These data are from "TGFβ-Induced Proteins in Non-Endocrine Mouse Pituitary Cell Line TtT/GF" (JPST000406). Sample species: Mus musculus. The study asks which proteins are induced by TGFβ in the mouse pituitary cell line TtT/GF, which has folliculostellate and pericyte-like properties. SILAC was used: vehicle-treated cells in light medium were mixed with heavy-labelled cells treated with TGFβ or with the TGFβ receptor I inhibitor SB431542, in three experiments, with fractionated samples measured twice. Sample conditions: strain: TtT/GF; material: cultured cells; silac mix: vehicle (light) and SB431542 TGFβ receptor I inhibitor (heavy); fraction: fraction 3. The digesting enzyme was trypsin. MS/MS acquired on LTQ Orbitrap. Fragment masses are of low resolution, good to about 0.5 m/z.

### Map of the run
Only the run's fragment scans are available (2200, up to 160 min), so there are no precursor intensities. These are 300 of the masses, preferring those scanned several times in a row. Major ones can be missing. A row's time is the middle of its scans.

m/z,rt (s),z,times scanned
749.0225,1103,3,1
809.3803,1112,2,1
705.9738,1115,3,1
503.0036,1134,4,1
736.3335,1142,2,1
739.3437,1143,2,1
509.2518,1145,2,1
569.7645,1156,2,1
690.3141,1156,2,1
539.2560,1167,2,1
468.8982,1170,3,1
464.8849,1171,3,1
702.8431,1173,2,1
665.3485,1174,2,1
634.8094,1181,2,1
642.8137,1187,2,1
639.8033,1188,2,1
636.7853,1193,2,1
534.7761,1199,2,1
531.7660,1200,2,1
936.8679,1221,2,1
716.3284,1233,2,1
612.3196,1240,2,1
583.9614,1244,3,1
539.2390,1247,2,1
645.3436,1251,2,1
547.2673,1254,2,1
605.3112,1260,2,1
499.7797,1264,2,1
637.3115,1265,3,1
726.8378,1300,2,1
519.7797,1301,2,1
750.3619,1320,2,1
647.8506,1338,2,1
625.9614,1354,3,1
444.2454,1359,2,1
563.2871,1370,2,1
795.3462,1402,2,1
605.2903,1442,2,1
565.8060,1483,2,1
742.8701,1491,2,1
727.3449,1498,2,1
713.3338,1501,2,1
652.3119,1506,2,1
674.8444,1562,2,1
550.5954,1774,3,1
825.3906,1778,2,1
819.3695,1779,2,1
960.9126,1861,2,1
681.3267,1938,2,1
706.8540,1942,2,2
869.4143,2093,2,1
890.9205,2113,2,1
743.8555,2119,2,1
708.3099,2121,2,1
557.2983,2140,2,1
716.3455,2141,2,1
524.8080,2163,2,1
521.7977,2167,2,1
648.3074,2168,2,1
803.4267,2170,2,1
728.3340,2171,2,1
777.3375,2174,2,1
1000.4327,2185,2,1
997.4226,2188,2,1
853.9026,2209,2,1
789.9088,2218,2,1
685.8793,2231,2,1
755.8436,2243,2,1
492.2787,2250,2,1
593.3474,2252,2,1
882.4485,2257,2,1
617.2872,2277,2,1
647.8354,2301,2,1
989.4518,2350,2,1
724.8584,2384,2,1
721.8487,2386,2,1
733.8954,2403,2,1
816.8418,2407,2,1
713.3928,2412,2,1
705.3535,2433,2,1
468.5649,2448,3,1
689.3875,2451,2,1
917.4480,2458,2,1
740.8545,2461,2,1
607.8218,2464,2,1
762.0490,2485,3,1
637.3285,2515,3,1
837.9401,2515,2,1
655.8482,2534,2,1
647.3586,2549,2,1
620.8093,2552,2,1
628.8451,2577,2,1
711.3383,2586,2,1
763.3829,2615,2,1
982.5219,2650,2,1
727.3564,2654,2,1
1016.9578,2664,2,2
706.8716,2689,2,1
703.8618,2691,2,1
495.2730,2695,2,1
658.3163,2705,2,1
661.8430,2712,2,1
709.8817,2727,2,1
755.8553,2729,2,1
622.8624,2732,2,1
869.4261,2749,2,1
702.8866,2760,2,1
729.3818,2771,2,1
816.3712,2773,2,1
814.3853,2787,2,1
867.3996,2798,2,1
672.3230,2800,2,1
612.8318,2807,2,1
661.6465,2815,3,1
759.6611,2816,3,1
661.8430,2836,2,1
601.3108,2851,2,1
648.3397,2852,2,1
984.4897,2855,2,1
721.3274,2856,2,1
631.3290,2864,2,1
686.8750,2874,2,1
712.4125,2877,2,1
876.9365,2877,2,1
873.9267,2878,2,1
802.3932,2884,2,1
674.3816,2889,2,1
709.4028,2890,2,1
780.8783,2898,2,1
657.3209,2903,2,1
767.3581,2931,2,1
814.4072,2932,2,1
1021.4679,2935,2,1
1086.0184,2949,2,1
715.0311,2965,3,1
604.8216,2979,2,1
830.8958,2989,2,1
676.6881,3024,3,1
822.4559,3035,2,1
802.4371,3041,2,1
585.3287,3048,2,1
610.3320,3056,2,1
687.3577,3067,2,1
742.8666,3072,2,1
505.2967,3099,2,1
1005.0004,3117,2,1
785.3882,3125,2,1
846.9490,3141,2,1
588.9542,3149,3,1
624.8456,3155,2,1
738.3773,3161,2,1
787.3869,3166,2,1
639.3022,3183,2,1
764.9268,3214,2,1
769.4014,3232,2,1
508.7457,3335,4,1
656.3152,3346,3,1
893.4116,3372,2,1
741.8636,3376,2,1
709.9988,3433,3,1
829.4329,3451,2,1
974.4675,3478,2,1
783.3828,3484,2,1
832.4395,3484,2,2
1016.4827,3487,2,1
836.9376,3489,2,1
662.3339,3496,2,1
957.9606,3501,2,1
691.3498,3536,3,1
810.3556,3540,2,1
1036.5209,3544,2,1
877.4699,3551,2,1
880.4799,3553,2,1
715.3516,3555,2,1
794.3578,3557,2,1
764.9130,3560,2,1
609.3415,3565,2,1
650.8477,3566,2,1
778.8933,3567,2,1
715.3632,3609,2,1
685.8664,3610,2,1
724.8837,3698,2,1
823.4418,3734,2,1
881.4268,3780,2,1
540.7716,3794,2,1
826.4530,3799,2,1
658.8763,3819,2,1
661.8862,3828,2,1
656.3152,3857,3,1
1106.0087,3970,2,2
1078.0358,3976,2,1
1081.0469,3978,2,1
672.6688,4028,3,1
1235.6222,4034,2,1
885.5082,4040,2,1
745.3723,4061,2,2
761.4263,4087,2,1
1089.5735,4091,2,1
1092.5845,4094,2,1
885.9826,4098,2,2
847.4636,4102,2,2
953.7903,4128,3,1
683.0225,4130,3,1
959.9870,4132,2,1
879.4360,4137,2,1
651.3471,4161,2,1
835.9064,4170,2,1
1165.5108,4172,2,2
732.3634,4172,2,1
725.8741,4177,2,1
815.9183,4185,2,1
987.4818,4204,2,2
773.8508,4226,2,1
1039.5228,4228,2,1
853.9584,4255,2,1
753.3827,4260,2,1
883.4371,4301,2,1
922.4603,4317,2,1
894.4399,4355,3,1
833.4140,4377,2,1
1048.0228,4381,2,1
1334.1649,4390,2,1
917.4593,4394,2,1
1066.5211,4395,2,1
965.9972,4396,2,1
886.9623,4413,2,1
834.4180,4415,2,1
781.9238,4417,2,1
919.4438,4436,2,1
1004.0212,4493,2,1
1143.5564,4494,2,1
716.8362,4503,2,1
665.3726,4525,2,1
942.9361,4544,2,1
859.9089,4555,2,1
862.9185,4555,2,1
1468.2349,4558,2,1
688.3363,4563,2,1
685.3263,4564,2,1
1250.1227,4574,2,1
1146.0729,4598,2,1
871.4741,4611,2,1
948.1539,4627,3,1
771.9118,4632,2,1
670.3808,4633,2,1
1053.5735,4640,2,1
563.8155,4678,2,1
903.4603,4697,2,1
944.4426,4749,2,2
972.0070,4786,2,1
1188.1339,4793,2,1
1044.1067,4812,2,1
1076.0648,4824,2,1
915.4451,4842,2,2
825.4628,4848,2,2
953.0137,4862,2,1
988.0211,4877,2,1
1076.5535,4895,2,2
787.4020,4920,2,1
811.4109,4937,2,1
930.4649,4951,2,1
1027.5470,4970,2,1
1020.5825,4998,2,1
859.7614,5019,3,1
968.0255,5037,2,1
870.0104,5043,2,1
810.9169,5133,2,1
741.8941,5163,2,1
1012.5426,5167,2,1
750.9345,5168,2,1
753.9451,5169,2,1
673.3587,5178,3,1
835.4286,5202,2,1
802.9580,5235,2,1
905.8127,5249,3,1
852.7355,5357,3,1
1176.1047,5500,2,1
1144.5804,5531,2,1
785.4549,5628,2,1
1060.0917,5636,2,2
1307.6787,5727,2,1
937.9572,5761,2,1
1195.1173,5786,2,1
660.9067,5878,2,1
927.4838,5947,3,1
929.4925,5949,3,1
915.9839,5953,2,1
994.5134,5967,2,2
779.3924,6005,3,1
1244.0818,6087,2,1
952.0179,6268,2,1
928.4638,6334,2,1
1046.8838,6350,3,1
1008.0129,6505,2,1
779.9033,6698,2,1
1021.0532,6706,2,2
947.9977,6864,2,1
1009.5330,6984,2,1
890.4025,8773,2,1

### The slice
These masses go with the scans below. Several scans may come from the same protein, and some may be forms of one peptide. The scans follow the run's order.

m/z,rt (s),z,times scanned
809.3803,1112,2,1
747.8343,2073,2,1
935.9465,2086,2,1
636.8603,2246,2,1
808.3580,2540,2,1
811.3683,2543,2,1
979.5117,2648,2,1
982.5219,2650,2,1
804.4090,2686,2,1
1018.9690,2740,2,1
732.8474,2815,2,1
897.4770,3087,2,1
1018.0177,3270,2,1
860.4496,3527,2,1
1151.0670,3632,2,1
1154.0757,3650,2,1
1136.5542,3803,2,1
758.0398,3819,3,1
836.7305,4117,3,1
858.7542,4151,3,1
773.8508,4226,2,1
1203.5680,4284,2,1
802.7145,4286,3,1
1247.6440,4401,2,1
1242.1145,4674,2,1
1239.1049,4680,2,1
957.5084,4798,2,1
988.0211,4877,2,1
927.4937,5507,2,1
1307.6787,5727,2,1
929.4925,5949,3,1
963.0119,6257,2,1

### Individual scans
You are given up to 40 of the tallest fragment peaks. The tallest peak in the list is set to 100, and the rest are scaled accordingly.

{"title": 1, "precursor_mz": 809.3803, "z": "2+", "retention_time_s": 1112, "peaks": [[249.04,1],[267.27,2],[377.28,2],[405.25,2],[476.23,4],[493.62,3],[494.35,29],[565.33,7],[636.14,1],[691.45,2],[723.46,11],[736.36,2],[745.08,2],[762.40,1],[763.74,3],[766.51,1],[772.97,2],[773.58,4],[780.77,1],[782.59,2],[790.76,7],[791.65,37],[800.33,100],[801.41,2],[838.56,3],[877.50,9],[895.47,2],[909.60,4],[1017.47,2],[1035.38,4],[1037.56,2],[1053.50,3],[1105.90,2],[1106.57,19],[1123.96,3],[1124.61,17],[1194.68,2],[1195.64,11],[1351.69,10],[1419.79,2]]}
Possible sequences:
1. EHGVASQADSAAPSER[Label:13C(6)]: 99%
Protein: DnaJ homolog subfamily C member 2 (Dnajc2, P54103)
Marked peaks: b2 at 267.27, b4-H2O at 405.25, b5-H2O at 476.23, y4 or b5 at 494.35, y5 at 565.33, b7-H2O at 691.45, y7 at 723.46, y15 2+ at 745.08, b8-H2O at 762.40, parent-H2O 2+ at 800.33, y8 at 838.56, b9-H2O at 877.50, b9 at 895.47, y9 at 909.60, y10 at 1037.56, b11 at 1053.50, b12-H2O or y11-H2O at 1106.57, y11 or b12 at 1124.61, y12 at 1195.64, y14 at 1351.69, b15-H2O at 1419.79

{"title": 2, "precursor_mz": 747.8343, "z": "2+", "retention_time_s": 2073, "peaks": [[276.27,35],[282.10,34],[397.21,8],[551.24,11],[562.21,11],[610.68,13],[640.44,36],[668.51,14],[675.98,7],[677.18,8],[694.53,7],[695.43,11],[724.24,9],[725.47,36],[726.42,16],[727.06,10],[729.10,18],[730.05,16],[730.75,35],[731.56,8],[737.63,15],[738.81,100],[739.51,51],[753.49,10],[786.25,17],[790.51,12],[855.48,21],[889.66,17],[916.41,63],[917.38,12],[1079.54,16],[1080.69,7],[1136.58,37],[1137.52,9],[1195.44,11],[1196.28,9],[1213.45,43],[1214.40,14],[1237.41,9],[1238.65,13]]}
Possible sequences:
1. C[Carbamidomethyl]PTGYYLNEDTR[Label:13C(6)]: 99%
Protein: Fibrillin-1 (Fbn1, Q61554)
Marked peaks: y2 at 282.10, y3 at 397.21, a5 at 551.24, y5 at 640.44, b6-H2O at 724.24, parent-H2O 2+ at 738.81, y6 at 753.49, b7 at 855.48, y7 at 916.41, y7 iso1 at 917.38, y8 at 1079.54, y8 iso1 at 1080.69, y9 at 1136.58, y9 iso1 at 1137.52, b10-H2O at 1195.44, b10-H2O iso1 at 1196.28, b10 at 1213.45, b10 iso1 at 1214.40, y10 at 1237.41

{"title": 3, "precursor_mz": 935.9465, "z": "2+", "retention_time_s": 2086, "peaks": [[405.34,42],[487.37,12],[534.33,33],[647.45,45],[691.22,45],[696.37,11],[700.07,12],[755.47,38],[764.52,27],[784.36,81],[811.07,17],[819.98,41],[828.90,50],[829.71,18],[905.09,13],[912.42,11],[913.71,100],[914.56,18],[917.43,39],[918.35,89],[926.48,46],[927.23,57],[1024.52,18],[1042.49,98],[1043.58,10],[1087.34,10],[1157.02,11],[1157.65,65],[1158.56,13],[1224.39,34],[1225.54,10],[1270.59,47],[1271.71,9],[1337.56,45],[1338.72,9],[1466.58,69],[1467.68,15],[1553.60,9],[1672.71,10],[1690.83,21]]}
Possible sequences:
1. TIEEQLDEEHLESHR[Label:13C(6)]: 99%
Protein: PALM2-AKAP2 fusion protein (Pakap, O54931)
Marked peaks: y3 at 405.34, y4 at 534.33, y5 at 647.45, b6-H2O at 696.37, y11 2+ at 700.07, y12 2+ at 764.52, y6 at 784.36, y13 2+ at 828.90, y7 at 913.71, y7 iso1 at 914.56, parent-H2O 2+ at 927.23, y8-H2O at 1024.52, y8 at 1042.49, y8 iso1 at 1043.58, b9 at 1087.34, y9 at 1157.65, y9 iso1 at 1158.56, b10 at 1224.39, b10 iso1 at 1225.54, y10 at 1270.59, y10 iso1 at 1271.71, b11 at 1337.56, b11 iso1 at 1338.72, b12 at 1466.58, b12 iso1 at 1467.68, b13 at 1553.60, b14-H2O at 1672.71, b14 at 1690.83

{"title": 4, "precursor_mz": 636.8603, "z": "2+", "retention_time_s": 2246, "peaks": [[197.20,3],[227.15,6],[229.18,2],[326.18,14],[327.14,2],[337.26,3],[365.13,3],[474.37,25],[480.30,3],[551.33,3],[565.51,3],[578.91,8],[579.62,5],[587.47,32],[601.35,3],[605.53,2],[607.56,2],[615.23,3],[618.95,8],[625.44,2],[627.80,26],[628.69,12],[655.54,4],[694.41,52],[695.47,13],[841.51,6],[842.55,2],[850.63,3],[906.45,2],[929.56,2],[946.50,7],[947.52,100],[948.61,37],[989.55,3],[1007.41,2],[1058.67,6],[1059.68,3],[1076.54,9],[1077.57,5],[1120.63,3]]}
Possible sequences:
1. VPEPGVPTETIK[Label:13C(6)]: 99%
Protein: Cyclin-dependent kinase 6 (Cdk6, Q64261)
Marked peaks: b2 at 197.20, b3 at 326.18, y9 2+ at 474.37, b5 at 480.30, a6 at 551.33, y11 2+ at 587.47, parent-H2O 2+ at 627.80, y6 at 694.41, y6 iso1 at 695.47, y8 at 850.63, b9 at 906.45, y9-H2O at 929.56, y9 at 947.52, y9 iso1 at 948.61, b10-H2O at 989.55, b10 at 1007.41, y10-H2O at 1058.67, y10 at 1076.54, y10 iso1 at 1077.57, b11 at 1120.63

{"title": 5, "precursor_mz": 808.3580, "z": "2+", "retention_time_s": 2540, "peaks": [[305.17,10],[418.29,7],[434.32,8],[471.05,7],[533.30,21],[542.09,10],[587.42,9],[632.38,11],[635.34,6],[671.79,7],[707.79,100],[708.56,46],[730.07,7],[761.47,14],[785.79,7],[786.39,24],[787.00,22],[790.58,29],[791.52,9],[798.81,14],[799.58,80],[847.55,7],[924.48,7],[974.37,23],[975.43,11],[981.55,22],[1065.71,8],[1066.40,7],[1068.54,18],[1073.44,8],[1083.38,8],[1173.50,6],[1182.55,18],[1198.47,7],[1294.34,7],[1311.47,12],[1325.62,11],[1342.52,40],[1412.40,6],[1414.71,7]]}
Possible sequences:
1. C[Carbamidomethyl]IC[Carbamidomethyl]NSGYEVDITGK: 99%
Protein: Fibrillin-1 (Fbn1, Q61554)
Marked peaks: y3 at 305.17, y4 at 418.29, b3 at 434.32, y5 at 533.30, y6 at 632.38, b5 at 635.34, y12 2+ at 671.79, y7 at 761.47, parent-H2O 2+ at 799.58, y8 at 924.48, y9 at 981.55, b9-NH3 at 1066.40, y10 at 1068.54, b9 at 1083.38, y11 at 1182.55, b10 at 1198.47, b11-NH3 at 1294.34, b11 at 1311.47, y12-NH3 at 1325.62, y12 at 1342.52, b12 at 1412.40

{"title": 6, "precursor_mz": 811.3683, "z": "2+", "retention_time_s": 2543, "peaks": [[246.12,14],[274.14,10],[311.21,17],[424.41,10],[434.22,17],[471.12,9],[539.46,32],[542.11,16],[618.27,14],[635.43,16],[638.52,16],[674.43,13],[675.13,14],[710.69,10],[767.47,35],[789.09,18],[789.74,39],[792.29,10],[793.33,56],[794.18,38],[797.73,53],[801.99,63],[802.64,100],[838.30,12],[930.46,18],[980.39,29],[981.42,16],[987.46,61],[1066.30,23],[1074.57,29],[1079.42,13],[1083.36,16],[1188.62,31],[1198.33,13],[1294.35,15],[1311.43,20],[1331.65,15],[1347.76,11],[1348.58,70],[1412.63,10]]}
Relative to scan 5, the neutral mass is about 6.02 Da heavier. The peaks in common include scan 5's b3, b5, b9, b10, b11 and b12. Shifted by that mass: scan 5's y3 to 311.21, y4 to 424.41, y5 to 539.46, y6 to 638.52, y7 to 767.47.
Possible sequences:
1. C[Carbamidomethyl]IC[Carbamidomethyl]NSGYEVDITGK[Label:13C(6)]: 99%
Protein: Fibrillin-1 (Fbn1, Q61554)
Marked peaks: a2 at 246.12, b2 at 274.14, y3 at 311.21, y4 at 424.41, b3 at 434.22, y5 at 539.46, b5-NH3 at 618.27, b5 at 635.43, y6 at 638.52, b6-H2O at 674.43, b6-NH3 or y12 2+ at 675.13, y7 at 767.47, parent-H2O 2+ at 802.64, b7-NH3 at 838.30, y8 at 930.46, y9 at 987.46, b9-NH3 at 1066.30, y10 at 1074.57, b9 at 1083.36, y11 at 1188.62, b10 at 1198.33, b11 at 1311.43, y12-NH3 at 1331.65, y12 at 1348.58, b12 at 1412.63

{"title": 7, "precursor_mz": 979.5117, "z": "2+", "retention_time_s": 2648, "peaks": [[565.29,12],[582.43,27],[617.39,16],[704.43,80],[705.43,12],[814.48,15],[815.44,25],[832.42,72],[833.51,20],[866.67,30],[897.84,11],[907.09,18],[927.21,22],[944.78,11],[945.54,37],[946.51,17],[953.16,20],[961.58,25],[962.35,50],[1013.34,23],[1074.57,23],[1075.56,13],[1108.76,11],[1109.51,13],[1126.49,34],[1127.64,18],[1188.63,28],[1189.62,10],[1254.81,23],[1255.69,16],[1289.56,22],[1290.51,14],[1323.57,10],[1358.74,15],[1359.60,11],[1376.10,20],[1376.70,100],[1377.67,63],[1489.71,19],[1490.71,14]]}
Possible sequences:
1. IINQISTNEIQSDQNLK: 99%
Protein: Angiopoietin-related protein 2 (Angptl2, Q9R045)
Marked peaks: b5-NH3 at 565.29, b5 at 582.43, y5 at 617.39, y6 at 704.43, y6 iso1 at 705.43, y7-H2O at 814.48, y7-NH3 at 815.44, y7 at 832.42, y7 iso1 at 833.51, y15 2+ at 866.67, y8 at 945.54, y8 iso1 at 946.51, y9 at 1074.57, y9 iso1 at 1075.56, b10-NH3 at 1109.51, b10 at 1126.49, b10 iso1 at 1127.64, y10 at 1188.63, y10 iso1 at 1189.62, b11 at 1254.81, b11 iso1 at 1255.69, y11 at 1289.56, y11 iso1 at 1290.51, y12 at 1376.70, y12 iso1 at 1377.67, y13 at 1489.71, y13 iso1 at 1490.71

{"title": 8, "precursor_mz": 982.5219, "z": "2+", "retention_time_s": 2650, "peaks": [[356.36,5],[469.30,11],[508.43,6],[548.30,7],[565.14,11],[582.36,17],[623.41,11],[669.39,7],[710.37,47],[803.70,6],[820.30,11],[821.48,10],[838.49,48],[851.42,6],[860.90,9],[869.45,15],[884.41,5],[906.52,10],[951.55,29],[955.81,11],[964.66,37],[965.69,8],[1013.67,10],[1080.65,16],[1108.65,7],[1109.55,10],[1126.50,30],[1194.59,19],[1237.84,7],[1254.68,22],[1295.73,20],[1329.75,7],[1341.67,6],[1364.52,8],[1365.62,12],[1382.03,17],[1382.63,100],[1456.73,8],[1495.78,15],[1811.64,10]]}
Compared with scan 7, the neutral mass is about 6.02 Da heavier. Shared peaks include scan 7's b5, b10 and b11. Shifted by that mass: scan 7's y5 to 623.41, y6 to 710.37, y7 to 838.49, y8 to 951.55, y9 to 1080.65.
Possible sequences:
1. IINQISTNEIQSDQNLK[Label:13C(6)]: 99%
Protein: Angiopoietin-related protein 2 (Angptl2, Q9R045)
Marked peaks: b4 at 469.30, y4 at 508.43, b5 at 582.36, y5 at 623.41, b6 at 669.39, y6 at 710.37, y14-H2O 2+ at 803.70, y7 at 838.49, y15 2+ at 869.45, b8 at 884.41, y8 at 951.55, b9 at 1013.67, y9 at 1080.65, b10-H2O at 1108.65, b10-NH3 at 1109.55, b10 at 1126.50, y10 at 1194.59, b11-NH3 at 1237.84, b11 at 1254.68, y11 at 1295.73, b12 at 1341.67, y12-NH3 at 1365.62, y12 at 1382.63, b13 at 1456.73, y13 at 1495.78

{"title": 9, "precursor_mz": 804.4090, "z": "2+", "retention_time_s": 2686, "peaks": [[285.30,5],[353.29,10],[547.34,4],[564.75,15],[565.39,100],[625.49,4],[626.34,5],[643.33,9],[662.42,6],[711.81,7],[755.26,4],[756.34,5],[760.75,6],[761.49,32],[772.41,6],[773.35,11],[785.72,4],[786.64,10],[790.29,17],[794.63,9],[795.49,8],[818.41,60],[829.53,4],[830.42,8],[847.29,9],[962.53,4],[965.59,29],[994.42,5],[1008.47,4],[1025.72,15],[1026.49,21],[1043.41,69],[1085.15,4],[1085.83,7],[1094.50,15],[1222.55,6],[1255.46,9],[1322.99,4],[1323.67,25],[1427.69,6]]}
Possible sequences:
1. NAVTQEFGPVPDTAR[Label:13C(6)]: 99%
Protein: Aconitate hydratase, mitochondrial (Aco2, Q99KI0)
Marked peaks: b3 at 285.30, y3 at 353.29, y5-H2O at 547.34, y5 at 565.39, b6-H2O at 625.49, b6-NH3 at 626.34, b6 at 643.33, y12 2+ at 662.42, y13 2+ at 711.81, y7 at 761.49, b7-H2O at 772.41, b7-NH3 at 773.35, b7 at 790.29, y8 at 818.41, b8-H2O at 829.53, b8-NH3 at 830.42, b8 at 847.29, y9 at 965.59, b10-NH3 at 1026.49, b10 at 1043.41, y10 at 1094.50, y11 at 1222.55, b12 at 1255.46, y12 at 1323.67, b14 at 1427.69

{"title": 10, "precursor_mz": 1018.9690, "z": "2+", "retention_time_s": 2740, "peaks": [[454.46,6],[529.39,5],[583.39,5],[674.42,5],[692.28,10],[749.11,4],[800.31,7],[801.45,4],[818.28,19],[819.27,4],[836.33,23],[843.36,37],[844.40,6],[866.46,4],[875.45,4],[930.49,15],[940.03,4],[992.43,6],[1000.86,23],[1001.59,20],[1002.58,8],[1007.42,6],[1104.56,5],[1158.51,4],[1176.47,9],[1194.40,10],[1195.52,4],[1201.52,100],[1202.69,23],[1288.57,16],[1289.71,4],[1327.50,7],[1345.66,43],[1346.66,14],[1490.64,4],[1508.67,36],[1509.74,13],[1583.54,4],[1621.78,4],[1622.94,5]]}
Possible sequences:
1. ASEQIYGSPSSSPYEC[Carbamidomethyl]LR[Label:13C(6)]: 99%
Protein: Dynactin subunit 1 (Dctn1, O08788)
Marked peaks: b5 at 529.39, y4 at 583.39, b6-H2O at 674.42, b6 at 692.28, b8-H2O at 818.28, b8 at 836.33, y6 at 843.36, y6 iso1 at 844.40, y15-H2O 2+ at 866.46, y15 2+ at 875.45, y7 at 930.49, y16 2+ at 940.03, a10 at 992.43, y9 at 1104.56, b12-H2O at 1176.47, b12 at 1194.40, b12 iso1 at 1195.52, y10 at 1201.52, y10 iso1 at 1202.69, y11 at 1288.57, y11 iso1 at 1289.71, y12-H2O at 1327.50, y12 at 1345.66, y12 iso1 at 1346.66, y13-H2O at 1490.64, y13 at 1508.67, y13 iso1 at 1509.74, b15 at 1583.54, y14 at 1621.78, y14 iso1 at 1622.94

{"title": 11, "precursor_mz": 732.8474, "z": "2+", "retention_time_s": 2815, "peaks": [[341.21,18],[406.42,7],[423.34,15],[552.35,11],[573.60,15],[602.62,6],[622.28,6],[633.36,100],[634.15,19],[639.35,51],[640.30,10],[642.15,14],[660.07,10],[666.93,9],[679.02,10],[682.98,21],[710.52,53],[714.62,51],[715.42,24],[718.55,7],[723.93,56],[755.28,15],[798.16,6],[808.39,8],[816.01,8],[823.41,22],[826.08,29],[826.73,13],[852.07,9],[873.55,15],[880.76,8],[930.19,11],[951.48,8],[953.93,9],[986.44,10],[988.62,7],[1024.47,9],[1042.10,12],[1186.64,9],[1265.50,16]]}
Possible sequences:
1. MFAEYLASENQR[Label:13C(6)]: 99%
Protein: Coatomer subunit epsilon (Cope, O89079)
Marked peaks: y3-NH3 at 406.42, y3 at 423.34, y4 at 552.35, y5-NH3 at 622.28, y5 at 639.35, y5 iso1 at 640.30, b5 at 642.15, y6 at 710.52, parent-H2O 2+ at 723.93, b6 at 755.28, b7-H2O at 808.39, y7 at 823.41, y8 at 986.44, b9-H2O at 1024.47, y10 at 1186.64

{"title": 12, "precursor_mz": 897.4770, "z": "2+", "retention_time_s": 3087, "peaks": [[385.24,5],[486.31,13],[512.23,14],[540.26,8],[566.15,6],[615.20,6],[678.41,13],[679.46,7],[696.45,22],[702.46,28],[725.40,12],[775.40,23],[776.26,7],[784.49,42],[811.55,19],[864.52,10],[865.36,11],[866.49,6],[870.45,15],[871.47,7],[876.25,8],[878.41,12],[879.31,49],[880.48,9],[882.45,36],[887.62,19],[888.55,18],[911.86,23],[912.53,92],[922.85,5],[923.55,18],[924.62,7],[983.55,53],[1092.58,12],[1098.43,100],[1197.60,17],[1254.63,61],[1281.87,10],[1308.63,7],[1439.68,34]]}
Possible sequences:
1. IIQGQGVDAPLSETGFR[Label:13C(6)]: 99%
Protein: Fructose-2,6-bisphosphatase TIGAR (Tigar, Q8BZA9)
Marked peaks: y3 at 385.24, y4 at 486.31, a5 at 512.23, b5 at 540.26, y5 at 615.20, b7-H2O at 678.41, b7 at 696.45, y6 at 702.46, y15-H2O 2+ at 775.40, y15 2+ at 784.49, b8 at 811.55, b9-H2O at 864.52, b9-NH3 at 865.36, b9-NH3 iso1 at 866.49, b9 at 882.45, y8 at 912.53, y9 at 983.55, b11 at 1092.58, y10 at 1098.43, y11 at 1197.60, y12 at 1254.63, b13 at 1308.63, y14 at 1439.68

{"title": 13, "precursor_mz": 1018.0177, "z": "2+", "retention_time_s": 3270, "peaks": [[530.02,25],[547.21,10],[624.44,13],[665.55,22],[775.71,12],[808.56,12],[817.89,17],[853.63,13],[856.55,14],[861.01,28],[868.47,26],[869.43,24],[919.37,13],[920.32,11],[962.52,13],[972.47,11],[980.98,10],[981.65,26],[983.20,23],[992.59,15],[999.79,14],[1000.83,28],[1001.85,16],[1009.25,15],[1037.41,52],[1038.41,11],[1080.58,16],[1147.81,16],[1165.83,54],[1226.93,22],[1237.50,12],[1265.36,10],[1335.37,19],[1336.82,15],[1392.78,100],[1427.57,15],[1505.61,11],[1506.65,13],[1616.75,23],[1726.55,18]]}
Possible sequences:
1. WQSQLGGLQGQDLSQVER[Label:13C(6)]: 99%
Protein: Laminin subunit alpha-5 (Lama5, Q61001)
Marked peaks: b4 at 530.02, y5 at 624.44, y15-H2O 2+ at 808.56, y16 2+ at 861.01, y8-H2O at 962.52, parent-H2O 2+ at 1009.25, y9 at 1037.41, y10 at 1165.83, y12 at 1335.37, y13 at 1392.78, y14 at 1505.61, y15-NH3 at 1616.75

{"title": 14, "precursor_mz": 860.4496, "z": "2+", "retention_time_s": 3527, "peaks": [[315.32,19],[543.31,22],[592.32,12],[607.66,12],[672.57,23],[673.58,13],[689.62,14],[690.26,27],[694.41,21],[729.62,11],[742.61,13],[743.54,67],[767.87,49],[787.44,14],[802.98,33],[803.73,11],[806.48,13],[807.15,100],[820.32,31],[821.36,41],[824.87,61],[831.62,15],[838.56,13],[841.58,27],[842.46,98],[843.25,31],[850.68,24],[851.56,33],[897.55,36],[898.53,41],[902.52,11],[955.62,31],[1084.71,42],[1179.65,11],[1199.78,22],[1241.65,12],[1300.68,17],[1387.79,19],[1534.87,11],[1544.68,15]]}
Possible sequences:
1. GQFSTDELVAEVEK[Label:13C(6)]R[Label:13C(6)]: 99%
Protein: Clathrin heavy chain 1 (Cltc, Q68FD5)
Marked peaks: y2 at 315.32, y4 at 543.31, y5 at 672.57, y5 iso1 at 673.58, y12 2+ at 694.41, y6 at 743.54, y13 2+ at 767.87, y7 at 842.46, parent-H2O 2+ at 851.56, y8 at 955.62, y9 at 1084.71, y10 at 1199.78, y11 at 1300.68, y12 at 1387.79, y13 at 1534.87

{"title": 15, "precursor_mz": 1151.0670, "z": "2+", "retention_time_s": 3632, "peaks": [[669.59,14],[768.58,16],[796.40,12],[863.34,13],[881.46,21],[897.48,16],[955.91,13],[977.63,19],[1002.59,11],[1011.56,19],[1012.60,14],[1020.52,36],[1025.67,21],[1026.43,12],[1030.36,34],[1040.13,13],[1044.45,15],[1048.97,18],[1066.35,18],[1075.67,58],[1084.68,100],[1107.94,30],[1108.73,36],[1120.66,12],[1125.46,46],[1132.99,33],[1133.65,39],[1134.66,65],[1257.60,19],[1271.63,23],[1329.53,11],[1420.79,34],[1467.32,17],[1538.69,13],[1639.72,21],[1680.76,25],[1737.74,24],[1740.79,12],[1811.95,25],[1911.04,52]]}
Possible sequences:
1. AYLSEGPYYVKPVATTAVEGAD: 99%
Protein: 26S proteasome non-ATPase regulatory subunit 5 (Psmd5, Q8BJY1)
Marked peaks: b8-H2O at 863.34, b8 at 881.46, b18 2+ at 955.91, y19 2+ at 977.63, b19 2+ at 1020.52, y11 at 1030.36, b9 at 1044.45, b20 2+ at 1048.97, b21 2+ at 1084.68, b10-H2O at 1125.46, y13 at 1257.60, b11 at 1271.63, y14 at 1420.79, b14 at 1538.69, b15 at 1639.72, y16 at 1680.76, y17 at 1737.74, b16 at 1740.79, b17 at 1811.95, b18 at 1911.04

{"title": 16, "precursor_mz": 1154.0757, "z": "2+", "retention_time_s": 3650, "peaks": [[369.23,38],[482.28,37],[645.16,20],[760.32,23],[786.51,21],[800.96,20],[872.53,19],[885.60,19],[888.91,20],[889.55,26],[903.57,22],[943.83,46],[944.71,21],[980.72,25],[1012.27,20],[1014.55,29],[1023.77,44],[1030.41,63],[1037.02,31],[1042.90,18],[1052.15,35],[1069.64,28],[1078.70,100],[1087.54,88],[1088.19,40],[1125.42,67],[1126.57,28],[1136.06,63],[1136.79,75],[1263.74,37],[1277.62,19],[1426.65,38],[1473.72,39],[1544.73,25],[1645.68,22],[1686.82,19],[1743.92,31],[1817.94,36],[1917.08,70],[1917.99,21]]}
Compared with scan 15, the neutral mass is about 6.02 Da heavier. The peaks in common include that scan's y11. Shifted by that mass: scan 15's b11 to 1277.62, b14 to 1544.73, b15 to 1645.68, b17 to 1817.94, b18 to 1917.08.
Possible sequences:
1. AYLSEGPYYVK[Label:13C(6)]PVATTAVEGAD: 99%
Protein: 26S proteasome non-ATPase regulatory subunit 5 (Psmd5, Q8BJY1)
Marked peaks: y7-NH3 at 645.16, y15-H2O 2+ at 786.51, y17 2+ at 872.53, y19 2+ at 980.72, b19-H2O 2+ at 1014.55, b19 2+ at 1023.77, y11 at 1030.41, y20 2+ at 1037.02, b20 2+ at 1052.15, b21 2+ at 1087.54, b10-H2O at 1125.42, b10-H2O iso1 at 1126.57, y13 at 1263.74, b11 at 1277.62, y14 at 1426.65, b13 at 1473.72, b14 at 1544.73, b15 at 1645.68, y16 at 1686.82, y17 at 1743.92, b17 at 1817.94, b18 at 1917.08, b18 iso1 at 1917.99

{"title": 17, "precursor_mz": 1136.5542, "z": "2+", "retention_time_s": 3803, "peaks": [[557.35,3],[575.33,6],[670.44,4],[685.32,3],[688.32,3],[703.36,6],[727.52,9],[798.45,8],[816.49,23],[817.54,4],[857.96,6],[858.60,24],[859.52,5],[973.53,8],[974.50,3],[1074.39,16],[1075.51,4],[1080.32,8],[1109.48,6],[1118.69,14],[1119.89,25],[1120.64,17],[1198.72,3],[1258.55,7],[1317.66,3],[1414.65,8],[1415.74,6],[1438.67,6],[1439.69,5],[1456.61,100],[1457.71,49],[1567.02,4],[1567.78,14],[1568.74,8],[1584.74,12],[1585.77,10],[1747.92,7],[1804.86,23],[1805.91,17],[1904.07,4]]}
Possible sequences:
1. IPSAVGYQPTLATDMGTMQER[Label:13C(6)]: 99%
Protein: ATP synthase F(1) complex catalytic subunit beta, mitochondrial (Atp5f1b, P56480)
Marked peaks: b7 at 688.32, y6 at 727.52, b8-H2O at 798.45, b8 at 816.49, b8 iso1 at 817.54, y7 at 858.60, y7 iso1 at 859.52, y8 at 973.53, y8 iso1 at 974.50, y9 at 1074.39, y9 iso1 at 1075.51, y20 2+ at 1080.32, b11-H2O at 1109.48, b12 at 1198.72, y11 at 1258.55, b14 at 1414.65, b14 iso1 at 1415.74, y13-H2O at 1438.67, y13 at 1456.61, y13 iso1 at 1457.71, y14-NH3 at 1567.78, y14-NH3 iso1 at 1568.74, y14 at 1584.74, y15 at 1747.92, y16 at 1804.86, y16 iso1 at 1805.91, y17 at 1904.07

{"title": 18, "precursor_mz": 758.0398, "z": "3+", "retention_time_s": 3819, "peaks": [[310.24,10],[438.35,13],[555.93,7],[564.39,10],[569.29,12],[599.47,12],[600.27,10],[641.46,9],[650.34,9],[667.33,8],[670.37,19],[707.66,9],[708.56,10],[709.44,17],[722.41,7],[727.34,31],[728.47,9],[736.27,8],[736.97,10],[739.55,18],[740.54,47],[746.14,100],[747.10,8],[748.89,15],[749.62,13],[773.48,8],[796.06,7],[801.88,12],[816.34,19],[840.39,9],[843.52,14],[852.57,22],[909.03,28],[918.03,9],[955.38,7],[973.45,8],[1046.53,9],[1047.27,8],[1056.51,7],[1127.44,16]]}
Same neutral mass as scan 17, in a different charge state and at about the same time. Recurring here: that scan's b8, y6 and y8.
Possible sequences:
1. IPSAVGYQPTLATDMGTMQER[Label:13C(6)]: 90%
Protein: ATP synthase F(1) complex catalytic subunit beta, mitochondrial (Atp5f1b, P56480)
Marked peaks: y2 at 310.24, y3 at 438.35, b11 2+ or y10-H2O 2+ at 564.39, y4 at 569.29, b13-H2O 2+ at 641.46, b13 2+ at 650.34, y5 at 670.37, y6-H2O at 709.44, y6 at 727.34, y6 iso1 at 728.47, b15 2+ at 773.48, b16 2+ at 801.88, b8 at 816.34, y7-H2O at 840.39, b17-H2O 2+ at 843.52, b17 2+ at 852.57, b18-H2O 2+ at 909.03, b18 2+ at 918.03, y8-H2O at 955.38, y8 at 973.45, b20 2+ at 1046.53, y9-H2O at 1056.51, b11 or y10-H2O at 1127.44

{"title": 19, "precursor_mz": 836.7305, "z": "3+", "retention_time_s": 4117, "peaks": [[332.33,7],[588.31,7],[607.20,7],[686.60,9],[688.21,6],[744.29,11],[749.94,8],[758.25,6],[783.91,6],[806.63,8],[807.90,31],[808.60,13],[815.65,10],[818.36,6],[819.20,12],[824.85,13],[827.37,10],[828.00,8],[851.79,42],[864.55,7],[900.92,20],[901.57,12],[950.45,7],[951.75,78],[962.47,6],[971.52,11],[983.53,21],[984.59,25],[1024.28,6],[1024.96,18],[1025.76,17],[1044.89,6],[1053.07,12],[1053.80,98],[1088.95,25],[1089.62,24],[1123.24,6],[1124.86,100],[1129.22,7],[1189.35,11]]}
Possible sequences:
1. MEAAGFTVSGADHPIC[Carbamidomethyl]PVMLGDAR[Label:13C(6)]: 99%
Protein: 2-amino-3-ketobutyrate coenzyme A ligase, mitochondrial (Gcat, O88986)
Marked peaks: b3 at 332.33, b6 at 607.20, y12 2+ or b14 2+ at 686.60, y13 2+ or y22-H2O 3+ at 744.29, y15 2+ at 807.90, y16 2+ at 851.79, y8 at 864.55, y17 2+ at 900.92, y18 2+ at 951.75, y19 2+ at 1024.96, y20 2+ at 1053.80, y21 2+ at 1088.95, y22 2+ at 1124.86, b22 2+ at 1129.22, y23 2+ at 1189.35

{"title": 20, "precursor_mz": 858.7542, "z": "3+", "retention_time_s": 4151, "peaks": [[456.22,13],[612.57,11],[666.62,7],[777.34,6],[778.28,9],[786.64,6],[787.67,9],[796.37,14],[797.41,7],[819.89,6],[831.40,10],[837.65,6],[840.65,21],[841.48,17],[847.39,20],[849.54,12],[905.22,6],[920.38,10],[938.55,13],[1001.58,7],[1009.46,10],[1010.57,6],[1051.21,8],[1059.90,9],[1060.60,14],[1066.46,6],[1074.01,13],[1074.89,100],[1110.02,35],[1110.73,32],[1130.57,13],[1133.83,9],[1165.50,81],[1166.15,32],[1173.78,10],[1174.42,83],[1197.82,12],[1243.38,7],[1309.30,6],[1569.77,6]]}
Possible sequences:
1. VQQAPIEEHWIIEC[Carbamidomethyl]NDGVFQR[Label:13C(6)]: 99%
Protein: Guanidinoacetate N-methyltransferase (Gamt, O35969)
Marked peaks: y3 at 456.22, y5 at 612.57, b11 2+ at 666.62, b13 2+ at 787.67, y13-H2O 2+ at 831.40, y13 2+ at 840.65, y14 2+ at 905.22, y8 at 1001.58, b18-H2O 2+ at 1051.21, b18 2+ at 1059.90, y17 2+ at 1074.89, y18 2+ at 1110.02, y9 at 1130.57, b19 2+ at 1133.83, y19-H2O 2+ or y19-NH3 2+ at 1165.50, y19 2+ at 1174.42, b20 2+ at 1197.82

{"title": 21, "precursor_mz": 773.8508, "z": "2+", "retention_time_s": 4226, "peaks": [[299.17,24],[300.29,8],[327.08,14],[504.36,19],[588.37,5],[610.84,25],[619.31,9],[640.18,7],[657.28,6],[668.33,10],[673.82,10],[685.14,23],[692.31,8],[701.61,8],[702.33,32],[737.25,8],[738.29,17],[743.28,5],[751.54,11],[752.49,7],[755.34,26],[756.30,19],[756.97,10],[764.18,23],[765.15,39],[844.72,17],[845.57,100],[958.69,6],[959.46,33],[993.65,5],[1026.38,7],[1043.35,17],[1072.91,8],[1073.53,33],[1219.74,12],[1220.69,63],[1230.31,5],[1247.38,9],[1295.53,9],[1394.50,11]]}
Possible sequences:
1. YYFNNPEDGFFK[Label:13C(6)]: 99%
Protein: ER membrane protein complex subunit 3 (Emc3, Q99KI3)
Marked peaks: a2 at 299.17, b2 at 327.08, y4 at 504.36, b4 at 588.37, y10 2+ at 610.84, y5 at 619.31, b5-NH3 at 685.14, y11 2+ at 692.31, b5 at 702.33, parent-H2O 2+ at 765.15, y7 at 845.57, y8 at 959.46, b8-NH3 at 1026.38, b8 at 1043.35, y9 at 1073.53, y10 at 1220.69, b10-NH3 at 1230.31, b10 at 1247.38, b11 at 1394.50

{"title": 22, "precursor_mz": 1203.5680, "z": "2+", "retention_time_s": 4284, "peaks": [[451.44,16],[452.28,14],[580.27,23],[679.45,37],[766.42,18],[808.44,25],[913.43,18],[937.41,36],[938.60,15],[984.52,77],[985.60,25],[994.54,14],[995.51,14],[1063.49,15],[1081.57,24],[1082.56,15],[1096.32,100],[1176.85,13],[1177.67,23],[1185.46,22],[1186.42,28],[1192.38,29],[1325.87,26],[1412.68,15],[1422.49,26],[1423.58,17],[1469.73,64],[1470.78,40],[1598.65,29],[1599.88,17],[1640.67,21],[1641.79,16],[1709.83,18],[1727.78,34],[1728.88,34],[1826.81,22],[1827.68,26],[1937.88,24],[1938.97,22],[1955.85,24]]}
Possible sequences:
1. SQHVQVEEGSEPDAFWEALGGK[Label:13C(6)]: 98%
Protein: Gelsolin (Gsn, P13020)
Marked peaks: y5 at 451.44, b5 or y6 at 580.27, b6 at 679.45, y7 at 766.42, b7 at 808.44, y8 at 913.43, b8 at 937.41, b8 iso1 at 938.60, y9 at 984.52, y9 iso1 at 985.60, b9 at 994.54, b10-H2O at 1063.49, b10 or y10-H2O at 1081.57, y20 2+ at 1096.32, y13 at 1412.68, b13 at 1422.49, b13 iso1 at 1423.58, y14 at 1469.73, y14 iso1 at 1470.78, y15 at 1598.65, b15 at 1640.67, b15 iso1 at 1641.79, y16-H2O at 1709.83, y16 at 1727.78, y16 iso1 at 1728.88, y17 or b16 at 1826.81, y18-NH3 or b17-H2O at 1937.88, b17 at 1955.85

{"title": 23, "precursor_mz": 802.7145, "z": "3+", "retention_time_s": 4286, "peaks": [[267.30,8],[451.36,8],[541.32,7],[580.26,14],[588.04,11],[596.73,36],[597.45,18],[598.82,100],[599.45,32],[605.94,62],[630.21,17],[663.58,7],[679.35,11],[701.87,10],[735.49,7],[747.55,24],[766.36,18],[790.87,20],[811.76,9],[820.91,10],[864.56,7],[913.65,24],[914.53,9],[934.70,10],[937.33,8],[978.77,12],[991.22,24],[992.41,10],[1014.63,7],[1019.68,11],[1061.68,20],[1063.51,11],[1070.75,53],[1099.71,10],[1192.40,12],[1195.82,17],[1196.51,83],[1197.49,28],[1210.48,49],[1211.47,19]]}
Same neutral mass as scan 22, at another charge and at about the same time. The peaks in common include scan 22's b6, b8, y5 and y7.
Possible sequences:
1. SQHVQVEEGSEPDAFWEALGGK[Label:13C(6)]: 90%
Protein: Gelsolin (Gsn, P13020)
Marked peaks: y5 at 451.36, b10 2+ at 541.32, y6 or b5 at 580.26, b11-H2O 2+ at 596.73, y11 2+ at 598.82, b11 2+ at 605.94, y12 2+ at 663.58, b6 at 679.35, y14 2+ at 735.49, b14 2+ at 747.55, y7 at 766.36, y15-H2O 2+ at 790.87, b15-H2O 2+ at 811.76, b15 2+ at 820.91, y16 2+ at 864.56, b8 at 937.33, b17 2+ at 978.77, b19-H2O 2+ at 1061.68, b10-H2O at 1063.51, b19 2+ at 1070.75, y11 at 1196.51, y11 iso1 at 1197.49, b11 at 1210.48, b11 iso1 at 1211.47

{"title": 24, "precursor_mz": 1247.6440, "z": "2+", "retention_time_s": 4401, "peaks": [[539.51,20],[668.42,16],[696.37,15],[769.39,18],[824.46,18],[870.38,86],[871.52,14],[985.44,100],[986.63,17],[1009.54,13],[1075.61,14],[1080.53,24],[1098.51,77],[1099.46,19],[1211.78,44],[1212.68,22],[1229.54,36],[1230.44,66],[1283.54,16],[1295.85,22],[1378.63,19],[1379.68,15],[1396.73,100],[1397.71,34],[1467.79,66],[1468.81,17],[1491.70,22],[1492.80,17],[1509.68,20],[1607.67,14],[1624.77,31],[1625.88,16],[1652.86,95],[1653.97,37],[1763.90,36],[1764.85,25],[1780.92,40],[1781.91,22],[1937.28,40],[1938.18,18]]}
Possible sequences:
1. LGSQATGVQGQAGQLLDTTESTLGR[Label:13C(6)]: 99%
Protein: Laminin subunit alpha-5 (Lama5, Q61001)
Marked peaks: y5 at 539.51, y6 at 668.42, b8-H2O at 696.37, y7 at 769.39, b9-H2O at 824.46, y8 at 870.38, y9 at 985.44, y9 iso1 at 986.63, b11-H2O at 1009.54, b12-H2O or y10-H2O at 1080.53, y10 or b12 at 1098.51, y11 at 1211.78, y11 iso1 at 1212.68, b14 at 1283.54, b15-H2O or y13-H2O at 1378.63, y13 at 1396.73, y13 iso1 at 1397.71, y14 at 1467.79, y14 iso1 at 1468.81, b16-H2O at 1491.70, b16 at 1509.68, b17-NH3 at 1607.67, b17 at 1624.77, b17 iso1 at 1625.88, y16 at 1652.86, y16 iso1 at 1653.97, y17-NH3 at 1763.90, y17-NH3 iso1 at 1764.85, y17 at 1780.92, y17 iso1 at 1781.91, y19 at 1937.28, y19 iso1 at 1938.18

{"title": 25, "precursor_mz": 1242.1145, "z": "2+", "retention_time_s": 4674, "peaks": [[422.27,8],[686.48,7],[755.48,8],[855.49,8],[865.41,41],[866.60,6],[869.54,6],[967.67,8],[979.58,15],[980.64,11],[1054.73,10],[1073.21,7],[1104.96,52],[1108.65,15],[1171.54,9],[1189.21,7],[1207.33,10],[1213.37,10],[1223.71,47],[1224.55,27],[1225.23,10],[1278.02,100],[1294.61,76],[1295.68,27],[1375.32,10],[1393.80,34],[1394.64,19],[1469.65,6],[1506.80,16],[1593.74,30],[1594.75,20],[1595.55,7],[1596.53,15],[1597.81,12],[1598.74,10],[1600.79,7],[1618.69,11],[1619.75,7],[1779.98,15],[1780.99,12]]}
Possible sequences:
1. VSNGAGSMSVSLVADENPFAQGALR[Label:13C(6)]: 90%
Protein: Gelsolin (Gsn, P13020)
Marked peaks: y4 at 422.27, b8-H2O at 686.48, y8 at 865.41, y8 iso1 at 866.60, y9 at 979.58, y9 iso1 at 980.64, y21-H2O 2+ at 1054.73, y10 at 1108.65, b13-H2O at 1171.54, y11 at 1223.71, y11 iso1 at 1224.55, y12 at 1294.61, y12 iso1 at 1295.68, y13 at 1393.80, y13 iso1 at 1394.64, y14 at 1506.80, y15 at 1593.74, y15 iso1 at 1594.75, b17-H2O at 1600.79, b17 at 1618.69, b17 iso1 at 1619.75, y17 at 1779.98, y17 iso1 at 1780.99

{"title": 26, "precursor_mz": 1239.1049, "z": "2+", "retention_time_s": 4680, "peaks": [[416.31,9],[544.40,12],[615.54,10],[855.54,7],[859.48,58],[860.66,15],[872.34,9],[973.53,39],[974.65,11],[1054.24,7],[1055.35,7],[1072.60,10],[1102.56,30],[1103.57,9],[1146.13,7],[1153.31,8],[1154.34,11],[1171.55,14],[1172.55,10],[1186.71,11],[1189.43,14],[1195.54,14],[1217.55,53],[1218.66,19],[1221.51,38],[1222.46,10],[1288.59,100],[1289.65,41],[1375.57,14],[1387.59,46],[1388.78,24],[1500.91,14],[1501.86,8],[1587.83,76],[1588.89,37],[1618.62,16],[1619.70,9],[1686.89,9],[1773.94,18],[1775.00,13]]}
Compared with scan 25, this peptide measures about 6.02 Da lighter. Shared peaks include scan 25's b17. Moved by the same mass: scan 25's y4 to 416.31, y8 to 859.48, y9 to 973.53, y10 to 1102.56, y11 to 1217.55.
Possible sequences:
1. VSNGAGSMSVSLVADENPFAQGALR: 99%
Protein: Gelsolin (Gsn, P13020)
Marked peaks: y4 at 416.31, y5 at 544.40, y6 at 615.54, y8 at 859.48, y8 iso1 at 860.66, b10-H2O at 872.34, y9 at 973.53, y9 iso1 at 974.65, b12-H2O at 1072.60, y10 at 1102.56, y10 iso1 at 1103.57, y23 2+ at 1146.13, b13-H2O at 1171.55, y24 2+ or b13 at 1189.43, y11 at 1217.55, y11 iso1 at 1218.66, y12 at 1288.59, y12 iso1 at 1289.65, b15 at 1375.57, y13 at 1387.59, y13 iso1 at 1388.78, y14 at 1500.91, y14 iso1 at 1501.86, y15 at 1587.83, y15 iso1 at 1588.89, b17 at 1618.62, b17 iso1 at 1619.70, y16 at 1686.89, y17 at 1773.94, y17 iso1 at 1775.00

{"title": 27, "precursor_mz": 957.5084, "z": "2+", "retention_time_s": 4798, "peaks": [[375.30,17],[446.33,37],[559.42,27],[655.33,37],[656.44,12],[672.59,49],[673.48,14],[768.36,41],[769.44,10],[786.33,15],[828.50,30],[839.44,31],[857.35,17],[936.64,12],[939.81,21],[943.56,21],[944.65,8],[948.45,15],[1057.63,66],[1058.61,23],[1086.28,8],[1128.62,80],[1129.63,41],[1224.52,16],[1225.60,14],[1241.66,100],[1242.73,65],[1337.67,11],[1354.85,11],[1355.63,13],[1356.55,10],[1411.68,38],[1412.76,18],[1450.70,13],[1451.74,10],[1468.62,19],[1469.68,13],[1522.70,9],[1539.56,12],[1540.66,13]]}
Possible sequences:
1. RC[Carbamidomethyl]LDKLLHYRPSAER: 85%
2. anything else: 15%
Protein: Alpha-1,3-mannosyl-glycoprotein 2-beta-N-acetylglucosaminyltransferase (Mgat1, P27808)
Marked peaks: y3 at 375.30, y5 at 559.42, b5-H2O at 655.33, b6-H2O at 768.36, b6 at 786.33, parent-H2O 2+ at 948.45, y9 at 1128.62, y9 iso1 at 1129.63, y10 at 1241.66, y10 iso1 at 1242.73, b10-H2O at 1337.67, b10 at 1355.63, b10 iso1 at 1356.55, b12-NH3 at 1522.70

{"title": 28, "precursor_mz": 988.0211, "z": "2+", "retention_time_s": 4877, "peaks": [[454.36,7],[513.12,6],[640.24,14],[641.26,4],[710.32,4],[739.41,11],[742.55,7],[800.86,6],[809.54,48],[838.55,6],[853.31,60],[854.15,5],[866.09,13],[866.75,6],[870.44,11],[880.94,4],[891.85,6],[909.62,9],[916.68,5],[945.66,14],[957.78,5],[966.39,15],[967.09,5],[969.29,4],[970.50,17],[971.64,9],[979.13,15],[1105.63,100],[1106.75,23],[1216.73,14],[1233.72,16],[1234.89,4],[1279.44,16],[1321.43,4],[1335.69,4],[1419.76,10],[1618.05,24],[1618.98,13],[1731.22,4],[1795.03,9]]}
Possible sequences:
1. FPLPTWQPVAVVGEGTDR[Label:13C(6)]: 99%
Protein: Adenine nucleotide translocase lysine N-methyltransferase (Antkmt, Q501J2)
Marked peaks: y4 at 454.36, y6 at 640.24, y6 iso1 at 641.26, y13 2+ at 710.32, y7 at 739.41, b6 at 742.55, y15 2+ at 809.54, y8 at 838.55, b7-NH3 at 853.31, b7-NH3 iso1 at 854.15, y16 2+ at 866.09, b7 at 870.44, y9 at 909.62, parent-H2O 2+ at 979.13, y11 at 1105.63, y11 iso1 at 1106.75, y12-NH3 at 1216.73, y12 at 1233.72, y12 iso1 at 1234.89, b12 at 1335.69, y13 at 1419.76, y15 at 1618.05, y15 iso1 at 1618.98, y16 at 1731.22, b17 at 1795.03

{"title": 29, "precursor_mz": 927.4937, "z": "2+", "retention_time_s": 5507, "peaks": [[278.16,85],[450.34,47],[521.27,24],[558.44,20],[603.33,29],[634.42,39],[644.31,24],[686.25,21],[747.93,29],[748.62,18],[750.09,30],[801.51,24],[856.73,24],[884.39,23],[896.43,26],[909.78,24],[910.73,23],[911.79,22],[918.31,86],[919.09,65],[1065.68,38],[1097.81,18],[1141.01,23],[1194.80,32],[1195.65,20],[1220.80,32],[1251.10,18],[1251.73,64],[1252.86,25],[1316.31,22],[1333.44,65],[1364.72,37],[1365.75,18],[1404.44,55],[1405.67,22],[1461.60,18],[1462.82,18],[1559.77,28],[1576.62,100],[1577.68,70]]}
Possible sequences:
1. VGGYILGEFGNLIAGDPR[Label:13C(6)]: 99%
Protein: AP-2 complex subunit alpha-2 (Ap2a2, P17427) (or a close relative)
Marked peaks: y2 at 278.16, y4 at 450.34, y5 at 521.27, b6 at 603.33, y6 at 634.42, y10 at 1065.68, y11 at 1194.80, y11 iso1 at 1195.65, b12 at 1220.80, y12 at 1251.73, y12 iso1 at 1252.86, y13 at 1364.72, y13 iso1 at 1365.75, b15 at 1461.60, b16-NH3 at 1559.77, b16 at 1576.62, b16 iso1 at 1577.68

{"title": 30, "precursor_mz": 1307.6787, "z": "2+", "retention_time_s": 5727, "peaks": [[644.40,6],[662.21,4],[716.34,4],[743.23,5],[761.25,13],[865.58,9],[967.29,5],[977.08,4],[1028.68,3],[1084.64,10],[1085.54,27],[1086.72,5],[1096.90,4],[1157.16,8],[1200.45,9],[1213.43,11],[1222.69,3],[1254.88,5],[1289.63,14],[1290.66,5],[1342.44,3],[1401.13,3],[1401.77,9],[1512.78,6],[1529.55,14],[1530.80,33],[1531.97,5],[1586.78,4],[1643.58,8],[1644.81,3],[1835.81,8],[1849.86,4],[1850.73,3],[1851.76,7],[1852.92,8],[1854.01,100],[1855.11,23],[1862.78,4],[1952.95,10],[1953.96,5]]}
Possible sequences:
1. MC[Carbamidomethyl]LAADVPLIESGTAGYLGQVTTIK[Label:13C(6)]: 90%
Protein: SUMO-activating enzyme subunit 2 (Uba2, Q9Z1F9)
Marked peaks: b6-H2O at 644.40, b6 at 662.21, b7-H2O at 743.23, b7 at 761.25, y8 at 865.58, y19 2+ at 977.08, y9 at 1028.68, b10 at 1084.64, y10 at 1085.54, y10 iso1 at 1086.72, b11 at 1213.43, y14 at 1401.77, y15-H2O at 1512.78, b15 at 1529.55, y15 at 1530.80, y15 iso1 at 1531.97, b16 at 1586.78, y18-H2O at 1835.81, y18 at 1854.01, y18 iso1 at 1855.11, b18 at 1862.78, y19 at 1952.95, y19 iso1 at 1953.96

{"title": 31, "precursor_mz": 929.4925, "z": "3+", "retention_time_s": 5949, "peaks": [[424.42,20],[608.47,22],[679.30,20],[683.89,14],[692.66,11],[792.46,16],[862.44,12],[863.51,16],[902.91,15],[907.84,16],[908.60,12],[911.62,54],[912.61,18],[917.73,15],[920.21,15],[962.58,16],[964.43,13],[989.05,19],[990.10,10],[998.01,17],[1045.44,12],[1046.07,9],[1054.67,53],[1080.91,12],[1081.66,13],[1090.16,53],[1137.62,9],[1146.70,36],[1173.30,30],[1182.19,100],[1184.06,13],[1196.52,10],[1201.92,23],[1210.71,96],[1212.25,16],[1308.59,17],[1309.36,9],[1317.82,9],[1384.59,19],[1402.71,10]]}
Possible sequences:
1. NDANPETHAFVTSPEIVTALAIAGTLK[Label:13C(6)]: 90%
Protein: Aconitate hydratase, mitochondrial (Aco2, Q99KI0)
Marked peaks: y4 at 424.42, y6 at 608.47, y7 at 679.30, b13-H2O 2+ at 683.89, y8 at 792.46, b16 2+ or b8-NH3 at 862.44, y9 at 863.51, b17-H2O 2+ at 902.91, b17 2+ at 911.62, b18 2+ at 962.58, y10 at 964.43, b19-H2O 2+ at 989.05, b19 2+ at 998.01, b20-H2O 2+ or y11-H2O at 1045.44, b20 2+ at 1054.67, b21 2+ at 1090.16, b22 2+ at 1146.70, b23-H2O 2+ at 1173.30, b23 2+ at 1182.19, b11 at 1196.52, b24 2+ at 1210.71, b26-H2O 2+ at 1308.59, b26 2+ at 1317.82, b13 at 1384.59, y14 at 1402.71

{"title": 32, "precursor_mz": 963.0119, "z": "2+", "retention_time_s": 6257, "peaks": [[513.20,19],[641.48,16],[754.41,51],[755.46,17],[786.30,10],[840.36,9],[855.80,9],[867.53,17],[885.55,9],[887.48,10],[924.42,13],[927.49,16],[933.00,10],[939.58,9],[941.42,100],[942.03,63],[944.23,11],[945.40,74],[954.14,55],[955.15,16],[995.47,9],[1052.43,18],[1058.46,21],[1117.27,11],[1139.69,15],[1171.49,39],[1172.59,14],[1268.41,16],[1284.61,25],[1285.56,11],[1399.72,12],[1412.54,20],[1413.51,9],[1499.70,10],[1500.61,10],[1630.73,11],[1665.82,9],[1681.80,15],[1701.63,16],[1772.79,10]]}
Possible sequences:
1. ALDLLMESNAIIQSMAAK[Label:13C(6)]: 99%
Protein: 2-amino-3-ketobutyrate coenzyme A ligase, mitochondrial (Gcat, O88986)
Marked peaks: y5 at 513.20, y6 at 641.48, y7 at 754.41, y7 iso1 at 755.46, b7 at 786.30, y8 at 867.53, y17 2+ at 927.49, parent-H2O 2+ at 954.14, y10 at 1052.43, b10 at 1058.46, y11 at 1139.69, b11 at 1171.49, b11 iso1 at 1172.59, y12 at 1268.41, b12 at 1284.61, b12 iso1 at 1285.56, y13 at 1399.72, b13 at 1412.54, b13 iso1 at 1413.51, b14 at 1499.70, b14 iso1 at 1500.61, b15 at 1630.73, b16 at 1701.63, b17 at 1772.79

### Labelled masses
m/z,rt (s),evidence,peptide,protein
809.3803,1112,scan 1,EHGVASQADSAAPSER[Label:13C(6)],Dnajc2
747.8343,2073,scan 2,C[Carbamidomethyl]PTGYYLNEDTR[Label:13C(6)],Fbn1
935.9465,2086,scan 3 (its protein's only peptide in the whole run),TIEEQLDEEHLESHR[Label:13C(6)],Pakap (rests on one peptide)
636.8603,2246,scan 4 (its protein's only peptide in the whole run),VPEPGVPTETIK[Label:13C(6)],Cdk6 (rests on one peptide)
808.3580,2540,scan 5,C[Carbamidomethyl]IC[Carbamidomethyl]NSGYEVDITGK,Fbn1
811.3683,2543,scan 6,C[Carbamidomethyl]IC[Carbamidomethyl]NSGYEVDITGK[Label:13C(6)],Fbn1
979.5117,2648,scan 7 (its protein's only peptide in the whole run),IINQISTNEIQSDQNLK,Angptl2 (rests on one peptide)
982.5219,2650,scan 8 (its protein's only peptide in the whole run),IINQISTNEIQSDQNLK[Label:13C(6)],Angptl2 (rests on one peptide)
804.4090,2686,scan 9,NAVTQEFGPVPDTAR[Label:13C(6)],Aco2
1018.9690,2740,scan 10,ASEQIYGSPSSSPYEC[Carbamidomethyl]LR[Label:13C(6)],Dctn1
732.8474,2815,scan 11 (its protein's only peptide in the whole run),MFAEYLASENQR[Label:13C(6)],Cope (rests on one peptide)
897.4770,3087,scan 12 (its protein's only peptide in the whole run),IIQGQGVDAPLSETGFR[Label:13C(6)],Tigar (rests on one peptide)
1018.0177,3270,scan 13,WQSQLGGLQGQDLSQVER[Label:13C(6)],Lama5
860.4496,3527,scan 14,GQFSTDELVAEVEK[Label:13C(6)]R[Label:13C(6)],Cltc
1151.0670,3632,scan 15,AYLSEGPYYVKPVATTAVEGAD,Psmd5
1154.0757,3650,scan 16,AYLSEGPYYVK[Label:13C(6)]PVATTAVEGAD,Psmd5
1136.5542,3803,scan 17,IPSAVGYQPTLATDMGTMQER[Label:13C(6)],Atp5f1b
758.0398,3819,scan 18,IPSAVGYQPTLATDMGTMQER[Label:13C(6)],Atp5f1b
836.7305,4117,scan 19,MEAAGFTVSGADHPIC[Carbamidomethyl]PVMLGDAR[Label:13C(6)],Gcat
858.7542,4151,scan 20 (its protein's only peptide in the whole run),VQQAPIEEHWIIEC[Carbamidomethyl]NDGVFQR[Label:13C(6)],Gamt (rests on one peptide)
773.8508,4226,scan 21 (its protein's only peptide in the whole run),YYFNNPEDGFFK[Label:13C(6)],Emc3 (rests on one peptide)
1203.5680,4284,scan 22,SQHVQVEEGSEPDAFWEALGGK[Label:13C(6)],Gsn
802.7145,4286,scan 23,SQHVQVEEGSEPDAFWEALGGK[Label:13C(6)],Gsn
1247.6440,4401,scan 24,LGSQATGVQGQAGQLLDTTESTLGR[Label:13C(6)],Lama5
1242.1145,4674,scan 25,VSNGAGSMSVSLVADENPFAQGALR[Label:13C(6)],Gsn
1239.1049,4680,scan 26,VSNGAGSMSVSLVADENPFAQGALR,Gsn
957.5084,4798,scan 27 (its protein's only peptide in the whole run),RC[Carbamidomethyl]LDKLLHYRPSAER,Mgat1 (rests on one peptide)
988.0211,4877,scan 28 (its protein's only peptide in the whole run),FPLPTWQPVAVVGEGTDR[Label:13C(6)],Antkmt (rests on one peptide)
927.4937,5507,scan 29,VGGYILGEFGNLIAGDPR[Label:13C(6)],Ap2a2 (or a close relative)
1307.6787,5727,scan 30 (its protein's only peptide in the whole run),MC[Carbamidomethyl]LAADVPLIESGTAGYLGQVTTIK[Label:13C(6)],Uba2 (rests on one peptide)
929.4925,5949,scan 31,NDANPETHAFVTSPEIVTALAIAGTLK[Label:13C(6)],Aco2
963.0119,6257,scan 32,ALDLLMESNAIIQSMAAK[Label:13C(6)],Gcat

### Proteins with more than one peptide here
- Scans 2, 5 and 6: 2 peptides of Fibrillin-1 (Fbn1, Q61554). These scans cover residues 750-763 and 1635-1646 of its 2873 residues.
- Scans 9 and 31: 2 peptides of Aconitate hydratase, mitochondrial (Aco2, Q99KI0). These scans cover residues 480-506 and 634-648 of its 780 residues.
- Scans 13 and 24: 2 peptides of Laminin subunit alpha-5 (Lama5, Q61001). These scans cover residues 2252-2276 and 2662-2679 of its 3718 residues.
- Scans 19 and 32: 2 peptides of 2-amino-3-ketobutyrate coenzyme A ligase, mitochondrial (Gcat, O88986). These scans cover residues 306-323 and 331-354 of its 416 residues.
- Scans 22, 23, 25 and 26: 2 peptides of Gelsolin (Gsn, P13020). These scans cover residues 301-325 and 625-646 of its 780 residues.